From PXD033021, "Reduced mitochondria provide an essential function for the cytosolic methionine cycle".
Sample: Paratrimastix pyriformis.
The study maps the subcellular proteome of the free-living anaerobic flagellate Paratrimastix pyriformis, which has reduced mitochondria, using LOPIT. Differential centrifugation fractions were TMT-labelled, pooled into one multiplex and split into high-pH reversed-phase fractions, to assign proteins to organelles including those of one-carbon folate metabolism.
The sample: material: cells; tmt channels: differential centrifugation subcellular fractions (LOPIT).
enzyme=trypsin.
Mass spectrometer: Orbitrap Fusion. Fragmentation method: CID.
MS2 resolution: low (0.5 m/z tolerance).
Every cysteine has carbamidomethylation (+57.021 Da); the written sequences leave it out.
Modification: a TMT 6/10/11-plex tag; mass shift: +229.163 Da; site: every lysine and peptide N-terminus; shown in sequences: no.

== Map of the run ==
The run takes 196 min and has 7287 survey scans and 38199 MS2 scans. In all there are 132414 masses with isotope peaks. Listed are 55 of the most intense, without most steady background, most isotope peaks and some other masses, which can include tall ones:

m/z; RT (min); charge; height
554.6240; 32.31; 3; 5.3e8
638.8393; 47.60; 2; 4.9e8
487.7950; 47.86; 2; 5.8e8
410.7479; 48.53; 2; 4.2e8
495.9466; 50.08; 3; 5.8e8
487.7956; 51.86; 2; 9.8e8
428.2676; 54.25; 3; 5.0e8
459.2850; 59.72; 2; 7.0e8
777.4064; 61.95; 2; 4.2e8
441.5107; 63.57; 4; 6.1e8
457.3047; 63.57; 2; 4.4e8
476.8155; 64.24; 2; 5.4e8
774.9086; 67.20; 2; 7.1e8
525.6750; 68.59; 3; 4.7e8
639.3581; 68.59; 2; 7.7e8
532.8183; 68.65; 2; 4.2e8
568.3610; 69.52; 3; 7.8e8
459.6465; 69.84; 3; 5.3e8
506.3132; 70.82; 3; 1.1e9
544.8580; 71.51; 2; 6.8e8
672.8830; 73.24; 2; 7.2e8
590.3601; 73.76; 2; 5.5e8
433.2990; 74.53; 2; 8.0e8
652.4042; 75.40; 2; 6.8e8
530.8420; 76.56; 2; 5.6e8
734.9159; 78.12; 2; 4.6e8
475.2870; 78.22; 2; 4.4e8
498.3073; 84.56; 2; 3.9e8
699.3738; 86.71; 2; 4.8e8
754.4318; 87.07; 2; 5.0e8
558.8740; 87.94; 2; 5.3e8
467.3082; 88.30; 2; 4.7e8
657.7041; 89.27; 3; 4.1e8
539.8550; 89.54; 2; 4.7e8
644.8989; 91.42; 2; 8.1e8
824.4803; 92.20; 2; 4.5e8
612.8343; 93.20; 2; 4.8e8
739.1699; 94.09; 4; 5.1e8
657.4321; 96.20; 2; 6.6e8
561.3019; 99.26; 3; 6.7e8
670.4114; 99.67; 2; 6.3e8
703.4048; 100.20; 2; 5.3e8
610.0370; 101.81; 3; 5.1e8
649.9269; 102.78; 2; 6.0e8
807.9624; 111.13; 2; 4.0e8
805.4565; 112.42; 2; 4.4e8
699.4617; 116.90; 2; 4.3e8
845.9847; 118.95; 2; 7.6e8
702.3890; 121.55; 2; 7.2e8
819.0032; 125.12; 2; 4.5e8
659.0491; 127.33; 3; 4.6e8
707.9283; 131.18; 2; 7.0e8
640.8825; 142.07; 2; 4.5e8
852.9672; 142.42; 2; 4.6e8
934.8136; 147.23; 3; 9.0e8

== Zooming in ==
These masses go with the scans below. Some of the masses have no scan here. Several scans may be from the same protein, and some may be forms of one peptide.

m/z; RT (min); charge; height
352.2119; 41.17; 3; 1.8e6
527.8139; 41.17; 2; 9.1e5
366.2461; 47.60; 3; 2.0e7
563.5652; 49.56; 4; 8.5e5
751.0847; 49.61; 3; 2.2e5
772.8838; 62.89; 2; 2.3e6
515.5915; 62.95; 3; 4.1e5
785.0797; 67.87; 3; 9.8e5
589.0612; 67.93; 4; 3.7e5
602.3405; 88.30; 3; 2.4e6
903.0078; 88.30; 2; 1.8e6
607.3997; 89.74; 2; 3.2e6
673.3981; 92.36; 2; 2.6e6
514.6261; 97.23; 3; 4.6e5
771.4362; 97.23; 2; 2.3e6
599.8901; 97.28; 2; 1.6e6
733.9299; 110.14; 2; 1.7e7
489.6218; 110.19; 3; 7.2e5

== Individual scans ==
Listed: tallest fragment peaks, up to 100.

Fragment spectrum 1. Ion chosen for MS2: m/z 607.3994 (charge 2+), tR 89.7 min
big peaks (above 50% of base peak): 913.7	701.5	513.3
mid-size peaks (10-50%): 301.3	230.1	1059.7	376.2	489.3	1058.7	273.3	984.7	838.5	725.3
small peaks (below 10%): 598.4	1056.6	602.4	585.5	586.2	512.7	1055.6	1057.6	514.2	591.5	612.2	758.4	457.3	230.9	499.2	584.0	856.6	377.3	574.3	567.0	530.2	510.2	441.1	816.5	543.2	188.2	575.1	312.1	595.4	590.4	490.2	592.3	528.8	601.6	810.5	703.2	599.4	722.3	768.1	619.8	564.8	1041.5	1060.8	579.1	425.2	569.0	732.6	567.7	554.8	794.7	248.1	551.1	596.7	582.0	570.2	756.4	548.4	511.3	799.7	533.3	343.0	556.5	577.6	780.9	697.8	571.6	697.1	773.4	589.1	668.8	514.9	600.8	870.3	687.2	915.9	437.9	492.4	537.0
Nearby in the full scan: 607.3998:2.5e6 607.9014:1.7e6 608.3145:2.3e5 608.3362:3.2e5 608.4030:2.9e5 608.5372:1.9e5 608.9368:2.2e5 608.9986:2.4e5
Top candidate: APDVILK
Match confidence: highly likely
Other contenders: none
Protein: Lupus brain antigen (PAPYR_5021, A0ABQ8UKL9)
Marked peaks: 376.2 -> y1; 489.3 -> y2; 602.4 -> y3; 701.5 -> y4; 913.7 -> y6; 457.3 -> y6++; 301.3 -> b1; 513.3 -> b3; 612.2 -> b4; 725.3 -> b5; 838.5 -> b6; 585.5 -> y3-NH3; 273.3 -> a1; 598.4 -> prec-H2O++; 377.3 -> y1 iso1; 490.2 -> y2 iso1; 514.2 -> b3 iso1

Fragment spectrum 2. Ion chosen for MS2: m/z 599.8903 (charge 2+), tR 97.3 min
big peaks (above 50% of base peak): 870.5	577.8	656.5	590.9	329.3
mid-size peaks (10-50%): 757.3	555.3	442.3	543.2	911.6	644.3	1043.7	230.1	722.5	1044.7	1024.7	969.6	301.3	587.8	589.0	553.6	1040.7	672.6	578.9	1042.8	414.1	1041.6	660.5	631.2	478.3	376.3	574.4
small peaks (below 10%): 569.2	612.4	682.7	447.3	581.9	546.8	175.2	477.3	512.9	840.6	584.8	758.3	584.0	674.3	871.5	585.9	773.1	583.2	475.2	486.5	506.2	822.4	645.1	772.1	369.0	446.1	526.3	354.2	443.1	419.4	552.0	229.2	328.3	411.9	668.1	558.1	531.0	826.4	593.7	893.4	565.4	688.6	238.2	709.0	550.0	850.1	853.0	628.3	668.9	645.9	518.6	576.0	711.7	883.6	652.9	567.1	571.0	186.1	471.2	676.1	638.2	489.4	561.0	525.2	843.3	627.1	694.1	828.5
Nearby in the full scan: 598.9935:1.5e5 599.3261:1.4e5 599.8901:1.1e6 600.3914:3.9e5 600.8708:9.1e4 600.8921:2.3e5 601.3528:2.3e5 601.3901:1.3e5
Top candidate: VLITPSALR
Match confidence: almost certain
Other contenders: none
Protein: Lupus brain antigen (PAPYR_5021, A0ABQ8UKL9)
Marked peaks: 175.2 -> y1; 543.2 -> y5; 644.3 -> y6; 757.3 -> y7; 870.5 -> y8; 329.3 -> b1; 442.3 -> b2; 555.3 -> b3; 656.5 -> b4; 840.6 -> b6; 911.6 -> b7; 1024.7 -> b8; 526.3 -> y5-NH3; 822.4 -> b6-H2O; 893.4 -> b7-H2O; 301.3 -> a1; 414.1 -> a2; 590.9 -> prec-H2O++; 645.1 -> y6 iso1; 758.3 -> y7 iso1; 871.5 -> y8 iso1

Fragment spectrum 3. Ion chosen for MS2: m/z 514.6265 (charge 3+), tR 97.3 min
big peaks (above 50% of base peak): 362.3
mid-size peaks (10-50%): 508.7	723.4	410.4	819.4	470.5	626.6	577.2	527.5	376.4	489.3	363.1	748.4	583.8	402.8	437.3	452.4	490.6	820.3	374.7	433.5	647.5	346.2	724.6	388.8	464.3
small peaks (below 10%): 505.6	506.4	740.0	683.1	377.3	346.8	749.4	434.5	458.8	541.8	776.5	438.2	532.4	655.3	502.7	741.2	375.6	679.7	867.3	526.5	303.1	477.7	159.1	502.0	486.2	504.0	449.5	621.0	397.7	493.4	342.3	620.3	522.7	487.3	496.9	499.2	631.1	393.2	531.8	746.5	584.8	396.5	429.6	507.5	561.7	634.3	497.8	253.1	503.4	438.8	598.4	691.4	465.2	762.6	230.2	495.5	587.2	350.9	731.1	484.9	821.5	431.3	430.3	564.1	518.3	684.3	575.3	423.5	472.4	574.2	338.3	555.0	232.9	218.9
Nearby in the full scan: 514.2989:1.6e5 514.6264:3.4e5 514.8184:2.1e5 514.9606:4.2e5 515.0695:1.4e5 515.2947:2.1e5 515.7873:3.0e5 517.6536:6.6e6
Top candidate: FQEGGAPPLLGAR
Match confidence: highly likely
Other contenders: none
Protein: Lupus brain antigen (PAPYR_5021, A0ABQ8UKL9)
Marked peaks: 303.1 -> y3; 626.6 -> y6; 723.4 -> y7; 362.3 -> y7++; 583.8 -> y12++; 634.3 -> b3; 691.4 -> b4; 346.2 -> b4++; 748.4 -> b5; 819.4 -> b6; 410.4 -> b6++; 508.7 -> prec-H2O+++; 724.6 -> y7 iso1; 749.4 -> b5 iso1; 820.3 -> b6 iso1

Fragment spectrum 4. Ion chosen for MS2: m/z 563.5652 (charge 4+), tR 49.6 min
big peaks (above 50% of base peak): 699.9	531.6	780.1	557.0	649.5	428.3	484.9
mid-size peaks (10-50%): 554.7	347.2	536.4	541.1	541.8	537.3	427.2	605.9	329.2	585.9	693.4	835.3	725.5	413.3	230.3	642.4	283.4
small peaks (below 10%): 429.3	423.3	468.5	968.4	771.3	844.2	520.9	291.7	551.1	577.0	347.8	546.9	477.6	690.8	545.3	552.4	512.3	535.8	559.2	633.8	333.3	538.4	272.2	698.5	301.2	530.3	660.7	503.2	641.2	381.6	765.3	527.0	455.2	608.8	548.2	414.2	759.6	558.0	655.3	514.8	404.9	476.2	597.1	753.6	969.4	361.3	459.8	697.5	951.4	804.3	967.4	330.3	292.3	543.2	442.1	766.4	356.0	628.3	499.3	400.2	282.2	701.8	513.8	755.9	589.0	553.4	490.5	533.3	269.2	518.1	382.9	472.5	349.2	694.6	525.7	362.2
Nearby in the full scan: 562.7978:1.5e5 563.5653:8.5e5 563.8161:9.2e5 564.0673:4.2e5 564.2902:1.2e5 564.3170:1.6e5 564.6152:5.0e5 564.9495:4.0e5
Top candidate: VVHQCTSELPQNKPR
Match confidence: almost certain
Other contenders: none
Protein: Queuine tRNA-ribosyltransferase catalytic subunit 1 (PAPYR_5699, A0ABQ8UKM3)
Marked peaks: 272.2 -> y2; 968.4 -> y6; 484.9 -> y6++; 541.1 -> y7++; 605.9 -> y8++; 649.5 -> y9++; 699.9 -> y10++; 780.1 -> y11++; 844.2 -> y12++; 329.2 -> b1; 428.3 -> b2; 283.4 -> b3++; 693.4 -> b4; 347.2 -> b4++; 585.9 -> b8++; 642.4 -> b9++; 725.5 -> y4-H2O; 577.0 -> b8-H2O++; 429.3 -> b2 iso1; 694.6 -> b4 iso1; 969.4 -> y6 iso1

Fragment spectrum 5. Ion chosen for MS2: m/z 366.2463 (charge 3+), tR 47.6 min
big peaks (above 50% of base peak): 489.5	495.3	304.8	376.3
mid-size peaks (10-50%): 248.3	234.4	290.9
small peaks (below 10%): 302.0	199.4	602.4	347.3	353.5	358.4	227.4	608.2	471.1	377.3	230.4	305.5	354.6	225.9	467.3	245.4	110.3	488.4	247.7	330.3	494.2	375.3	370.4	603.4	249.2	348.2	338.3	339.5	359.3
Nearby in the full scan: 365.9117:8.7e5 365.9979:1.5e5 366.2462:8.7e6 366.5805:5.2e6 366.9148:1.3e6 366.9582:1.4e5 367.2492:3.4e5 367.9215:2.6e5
Top candidate: not identified

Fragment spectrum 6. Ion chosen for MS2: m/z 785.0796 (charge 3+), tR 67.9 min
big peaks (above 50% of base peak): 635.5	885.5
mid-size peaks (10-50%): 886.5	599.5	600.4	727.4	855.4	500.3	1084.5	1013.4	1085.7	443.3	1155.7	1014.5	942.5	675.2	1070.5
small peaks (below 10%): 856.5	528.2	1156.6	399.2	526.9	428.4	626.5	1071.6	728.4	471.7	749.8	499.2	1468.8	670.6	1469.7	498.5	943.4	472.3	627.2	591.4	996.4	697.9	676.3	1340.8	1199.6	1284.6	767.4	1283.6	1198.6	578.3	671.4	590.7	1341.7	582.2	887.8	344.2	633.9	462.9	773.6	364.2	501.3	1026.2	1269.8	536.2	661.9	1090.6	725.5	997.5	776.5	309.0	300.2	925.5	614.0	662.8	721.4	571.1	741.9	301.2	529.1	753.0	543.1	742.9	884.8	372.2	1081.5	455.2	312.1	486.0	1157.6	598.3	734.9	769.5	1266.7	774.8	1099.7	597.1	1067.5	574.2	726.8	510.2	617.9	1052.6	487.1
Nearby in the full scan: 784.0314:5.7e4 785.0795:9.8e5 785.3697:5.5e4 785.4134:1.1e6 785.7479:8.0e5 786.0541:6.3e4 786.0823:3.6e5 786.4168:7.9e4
Top candidate: AAQVQQSQQAAQPLFESHR
Match confidence: almost certain
Other contenders: none
Protein: Lupus brain antigen (PAPYR_5021, A0ABQ8UKL9)
Marked peaks: 312.1 -> y2; 399.2 -> y3; 528.2 -> y4; 675.2 -> y5; 885.5 -> y7; 443.3 -> y7++; 1013.4 -> y8; 1084.5 -> y9; 1155.7 -> y10; 578.3 -> y10++; 1283.6 -> y11; 749.8 -> y13++; 372.2 -> b2; 500.3 -> b3; 599.5 -> b4; 727.4 -> b5; 855.4 -> b6; 428.4 -> b6++; 942.5 -> b7; 1070.5 -> b8; 1198.6 -> b9; 1269.8 -> b10; 635.5 -> b10++; 1468.8 -> b12; 734.9 -> b12++; 996.4 -> y8-NH3; 925.5 -> b7-NH3; 626.5 -> b10-H2O++; 344.2 -> a2; 472.3 -> a3; 501.3 -> b3 iso1; 529.1 -> y4 iso1; 676.3 -> y5 iso1; 728.4 -> b5 iso1; 856.5 -> b6 iso1; 886.5 -> y7 iso1; 943.4 -> b7 iso1; 997.5 -> y8-NH3 iso1; 1071.6 -> b8 iso1; 1156.6 -> y10 iso1; 1469.7 -> b12 iso1

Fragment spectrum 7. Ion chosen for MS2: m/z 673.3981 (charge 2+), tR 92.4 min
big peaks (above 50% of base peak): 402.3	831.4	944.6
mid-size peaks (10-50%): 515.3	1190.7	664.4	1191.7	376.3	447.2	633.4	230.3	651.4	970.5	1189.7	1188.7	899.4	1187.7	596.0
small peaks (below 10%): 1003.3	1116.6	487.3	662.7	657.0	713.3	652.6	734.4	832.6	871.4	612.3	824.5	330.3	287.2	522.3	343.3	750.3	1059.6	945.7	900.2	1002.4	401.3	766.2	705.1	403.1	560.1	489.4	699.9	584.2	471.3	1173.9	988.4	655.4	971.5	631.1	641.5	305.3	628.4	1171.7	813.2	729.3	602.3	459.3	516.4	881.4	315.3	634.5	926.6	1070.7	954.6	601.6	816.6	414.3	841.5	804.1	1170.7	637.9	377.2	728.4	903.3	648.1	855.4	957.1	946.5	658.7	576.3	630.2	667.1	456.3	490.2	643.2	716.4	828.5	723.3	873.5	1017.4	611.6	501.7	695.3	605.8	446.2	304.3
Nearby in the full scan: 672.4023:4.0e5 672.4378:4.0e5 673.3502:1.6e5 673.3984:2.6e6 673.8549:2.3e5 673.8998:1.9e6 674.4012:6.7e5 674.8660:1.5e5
Top candidate: GDLPTWAK
Match confidence: almost certain
Other contenders: none
Protein: Queuine tRNA-ribosyltransferase catalytic subunit 1 (PAPYR_5699, A0ABQ8UKM3)
Marked peaks: 376.3 -> y1; 447.2 -> y2; 633.4 -> y3; 734.4 -> y4; 831.4 -> y5; 944.6 -> y6; 1059.6 -> y7; 287.2 -> b1; 402.3 -> b2; 515.3 -> b3; 612.3 -> b4; 713.3 -> b5; 899.4 -> b6; 970.5 -> b7; 926.6 -> y6-H2O; 881.4 -> b6-H2O; 487.3 -> a3; 664.4 -> prec-H2O++; 377.2 -> y1 iso1; 403.1 -> b2 iso1; 516.4 -> b3 iso1; 634.5 -> y3 iso1; 832.6 -> y5 iso1; 900.2 -> b6 iso1; 945.7 -> y6 iso1; 971.5 -> b7 iso1

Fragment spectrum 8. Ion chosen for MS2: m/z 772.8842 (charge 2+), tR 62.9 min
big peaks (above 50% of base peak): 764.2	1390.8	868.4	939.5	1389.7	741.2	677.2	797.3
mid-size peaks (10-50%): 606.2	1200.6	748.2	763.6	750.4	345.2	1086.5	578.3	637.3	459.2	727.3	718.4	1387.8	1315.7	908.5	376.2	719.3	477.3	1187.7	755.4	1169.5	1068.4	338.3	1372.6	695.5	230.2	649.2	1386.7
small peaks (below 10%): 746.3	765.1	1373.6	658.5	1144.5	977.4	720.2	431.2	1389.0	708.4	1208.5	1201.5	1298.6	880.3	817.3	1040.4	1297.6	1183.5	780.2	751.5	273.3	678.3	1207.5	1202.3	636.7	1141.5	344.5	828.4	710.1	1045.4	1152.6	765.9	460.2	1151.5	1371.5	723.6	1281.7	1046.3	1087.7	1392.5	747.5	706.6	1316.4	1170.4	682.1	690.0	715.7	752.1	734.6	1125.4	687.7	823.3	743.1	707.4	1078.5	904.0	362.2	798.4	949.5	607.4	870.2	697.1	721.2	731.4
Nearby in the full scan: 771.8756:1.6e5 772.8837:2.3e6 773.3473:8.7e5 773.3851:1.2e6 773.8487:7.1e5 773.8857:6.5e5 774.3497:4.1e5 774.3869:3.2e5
Top candidate: DNFAACCTK
Match confidence: almost certain
Other contenders: none
Protein: Decapping nuclease (PAPYR_6546, A0ABQ8UGG1)
Marked peaks: 376.2 -> y1; 477.3 -> y2; 637.3 -> y3; 797.3 -> y4; 868.4 -> y5; 939.5 -> y6; 1086.5 -> y7; 1200.6 -> y8; 345.2 -> b1; 459.2 -> b2; 606.2 -> b3; 677.2 -> b4; 748.2 -> b5; 908.5 -> b6; 1068.4 -> b7; 1169.5 -> b8; 1183.5 -> y8-NH3; 731.4 -> b5-NH3; 1151.5 -> b8-H2O; 1152.6 -> b8-NH3; 431.2 -> a2; 578.3 -> a3; 1040.4 -> a7; 1141.5 -> a8; 764.2 -> prec-H2O++; 607.4 -> b3 iso1; 678.3 -> b4 iso1; 798.4 -> y4 iso1; 1170.4 -> b8 iso1; 1201.5 -> y8 iso1

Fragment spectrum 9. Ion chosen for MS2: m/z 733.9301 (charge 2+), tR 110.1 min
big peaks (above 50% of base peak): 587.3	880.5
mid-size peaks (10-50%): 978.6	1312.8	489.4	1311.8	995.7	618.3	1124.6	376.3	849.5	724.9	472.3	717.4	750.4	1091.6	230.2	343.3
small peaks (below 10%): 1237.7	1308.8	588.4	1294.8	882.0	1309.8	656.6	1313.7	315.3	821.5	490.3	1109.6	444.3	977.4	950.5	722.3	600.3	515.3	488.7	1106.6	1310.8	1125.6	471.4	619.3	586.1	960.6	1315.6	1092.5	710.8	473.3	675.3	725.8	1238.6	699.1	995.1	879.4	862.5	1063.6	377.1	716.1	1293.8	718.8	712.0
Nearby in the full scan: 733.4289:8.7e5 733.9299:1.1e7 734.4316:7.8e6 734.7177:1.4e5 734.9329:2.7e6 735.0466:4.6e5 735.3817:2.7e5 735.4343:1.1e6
Top candidate: LEDYVELK
Match confidence: almost certain
Other contenders: none
Protein: Decapping nuclease (PAPYR_6546, A0ABQ8UGG1)
Marked peaks: 376.3 -> y1; 489.4 -> y2; 618.3 -> y3; 717.4 -> y4; 880.5 -> y5; 995.7 -> y6; 1124.6 -> y7; 343.3 -> b1; 472.3 -> b2; 587.3 -> b3; 750.4 -> b4; 849.5 -> b5; 978.6 -> b6; 1091.6 -> b7; 1106.6 -> y7-H2O; 315.3 -> a1; 444.3 -> a2; 821.5 -> a5; 950.5 -> a6; 724.9 -> prec-H2O++; 377.1 -> y1 iso1; 473.3 -> b2 iso1; 490.3 -> y2 iso1; 588.4 -> b3 iso1; 619.3 -> y3 iso1; 1092.5 -> b7 iso1; 1125.6 -> y7 iso1

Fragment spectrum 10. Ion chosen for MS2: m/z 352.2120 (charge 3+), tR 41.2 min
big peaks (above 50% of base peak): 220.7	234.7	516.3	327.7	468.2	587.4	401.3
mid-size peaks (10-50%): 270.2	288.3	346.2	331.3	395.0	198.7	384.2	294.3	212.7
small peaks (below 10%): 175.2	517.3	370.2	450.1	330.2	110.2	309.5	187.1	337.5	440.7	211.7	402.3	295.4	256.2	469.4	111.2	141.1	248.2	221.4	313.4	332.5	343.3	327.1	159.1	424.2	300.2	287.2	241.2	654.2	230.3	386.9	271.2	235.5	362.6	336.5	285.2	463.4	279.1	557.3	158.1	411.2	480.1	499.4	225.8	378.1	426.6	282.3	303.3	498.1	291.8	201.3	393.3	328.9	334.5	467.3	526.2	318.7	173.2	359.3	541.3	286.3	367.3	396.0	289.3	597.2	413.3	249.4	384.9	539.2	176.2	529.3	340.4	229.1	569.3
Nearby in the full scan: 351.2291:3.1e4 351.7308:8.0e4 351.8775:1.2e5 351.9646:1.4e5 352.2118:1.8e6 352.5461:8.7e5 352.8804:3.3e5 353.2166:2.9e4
Top candidate: THADILR
Match confidence: almost certain
Other contenders: none
Protein: Lupus brain antigen (PAPYR_5021, A0ABQ8UKL9)
Marked peaks: 175.2 -> y1; 288.3 -> y2; 401.3 -> y3; 516.3 -> y4; 587.4 -> y5; 294.3 -> y5++; 331.3 -> b1; 468.2 -> b2; 234.7 -> b2++; 327.7 -> b4++; 270.2 -> y2-H2O or b3++; 384.2 -> b5++ or y3-NH3; 346.2 -> prec-H2O+++; 110.2 -> imm(H); 402.3 -> y3 iso1; 469.4 -> b2 iso1; 517.3 -> y4 iso1

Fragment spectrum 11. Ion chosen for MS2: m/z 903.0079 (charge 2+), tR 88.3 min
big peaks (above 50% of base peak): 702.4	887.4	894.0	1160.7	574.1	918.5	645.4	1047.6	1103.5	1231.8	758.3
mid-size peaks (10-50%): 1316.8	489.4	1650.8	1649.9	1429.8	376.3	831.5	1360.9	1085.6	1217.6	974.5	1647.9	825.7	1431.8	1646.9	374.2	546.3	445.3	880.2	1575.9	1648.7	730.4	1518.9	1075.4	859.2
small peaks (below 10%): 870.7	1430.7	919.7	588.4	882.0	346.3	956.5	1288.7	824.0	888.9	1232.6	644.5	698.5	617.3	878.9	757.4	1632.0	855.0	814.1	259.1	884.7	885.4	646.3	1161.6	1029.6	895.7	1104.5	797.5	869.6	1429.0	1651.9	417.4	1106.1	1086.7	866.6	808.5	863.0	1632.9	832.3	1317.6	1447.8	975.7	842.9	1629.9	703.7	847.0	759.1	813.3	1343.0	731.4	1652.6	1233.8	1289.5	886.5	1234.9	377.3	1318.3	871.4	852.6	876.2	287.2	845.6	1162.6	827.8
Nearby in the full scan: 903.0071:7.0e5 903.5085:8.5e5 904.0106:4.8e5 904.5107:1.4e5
Top candidate: GSAEALESEGGVLK
Match confidence: almost certain
Other contenders: none
Protein: Lupus brain antigen (PAPYR_5021, A0ABQ8UKL9)
Marked peaks: 376.3 -> y1; 489.4 -> y2; 588.4 -> y3; 702.4 -> y5; 831.5 -> y6; 918.5 -> y7; 1047.6 -> y8; 1160.7 -> y9; 1231.8 -> y10; 1360.9 -> y11; 1431.8 -> y12; 1518.9 -> y13; 287.2 -> b1; 374.2 -> b2; 445.3 -> b3; 574.1 -> b4; 758.3 -> b6; 887.4 -> b7; 974.5 -> b8; 1103.5 -> b9; 1217.6 -> b11; 1316.8 -> b12; 1429.8 -> b13; 1029.6 -> y8-H2O; 869.6 -> b7-H2O; 956.5 -> b8-H2O; 1085.6 -> b9-H2O; 346.3 -> a2; 417.4 -> a3; 546.3 -> a4; 730.4 -> a6; 1288.7 -> a12; 645.4 -> b5 or y4; 894.0 -> prec-H2O++; 377.3 -> y1 iso1; 759.1 -> b6 iso1; 832.3 -> y6 iso1; 919.7 -> y7 iso1; 975.7 -> b8 iso1; 1086.7 -> b9-H2O iso1; 1104.5 -> b9 iso1; 1161.6 -> y9 iso1; 1232.6 -> y10 iso1; 1317.6 -> b12 iso1; 1430.7 -> b13 iso1

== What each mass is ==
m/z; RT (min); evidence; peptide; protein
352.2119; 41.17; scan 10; THADILR; Lupus brain antigen (A0ABQ8UKL9)
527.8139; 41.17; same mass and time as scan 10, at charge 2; THADILR; Lupus brain antigen (A0ABQ8UKL9)
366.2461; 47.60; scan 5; unknown; -
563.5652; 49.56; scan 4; VVHQCTSELPQNKPR; Queuine tRNA-ribosyltransferase catalytic subunit 1 (A0ABQ8UKM3)
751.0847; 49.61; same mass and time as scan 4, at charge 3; VVHQCTSELPQNKPR; Queuine tRNA-ribosyltransferase catalytic subunit 1 (A0ABQ8UKM3)
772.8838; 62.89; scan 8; DNFAACCTK; Decapping nuclease (A0ABQ8UGG1)
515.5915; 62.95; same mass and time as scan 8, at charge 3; DNFAACCTK; Decapping nuclease (A0ABQ8UGG1)
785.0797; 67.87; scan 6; AAQVQQSQQAAQPLFESHR; Lupus brain antigen (A0ABQ8UKL9)
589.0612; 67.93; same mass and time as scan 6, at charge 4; AAQVQQSQQAAQPLFESHR; Lupus brain antigen (A0ABQ8UKL9)
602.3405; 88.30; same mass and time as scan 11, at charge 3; GSAEALESEGGVLK; Lupus brain antigen (A0ABQ8UKL9)
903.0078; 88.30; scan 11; GSAEALESEGGVLK; Lupus brain antigen (A0ABQ8UKL9)
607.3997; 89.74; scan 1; APDVILK; Lupus brain antigen (A0ABQ8UKL9)
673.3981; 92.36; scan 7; GDLPTWAK; Queuine tRNA-ribosyltransferase catalytic subunit 1 (A0ABQ8UKM3)
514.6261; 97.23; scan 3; FQEGGAPPLLGAR; Lupus brain antigen (A0ABQ8UKL9)
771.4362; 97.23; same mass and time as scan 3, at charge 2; FQEGGAPPLLGAR; Lupus brain antigen (A0ABQ8UKL9)
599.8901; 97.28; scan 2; VLITPSALR; Lupus brain antigen (A0ABQ8UKL9)
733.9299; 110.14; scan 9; LEDYVELK; Decapping nuclease (A0ABQ8UGG1)
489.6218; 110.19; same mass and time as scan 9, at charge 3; LEDYVELK; Decapping nuclease (A0ABQ8UGG1)

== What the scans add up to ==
- Scans 1, 2, 3, 6, 10 and 11: 6 peptides of Lupus brain antigen (PAPYR_5021, A0ABQ8UKL9). These scans cover residues 156-164, 221-227, 923-936, 1219-1225, 1415-1433 and 1589-1601 of its 2858 residues.
- Scans 4 and 7: 2 peptides of Queuine tRNA-ribosyltransferase catalytic subunit 1 (PAPYR_5699, A0ABQ8UKM3). These scans cover residues 251-265 and 393-400 of its 439 residues.
- Scans 8 and 9: 2 peptides of Decapping nuclease (PAPYR_6546, A0ABQ8UGG1). These scans cover residues 36-44 and 226-233 of its 524 residues.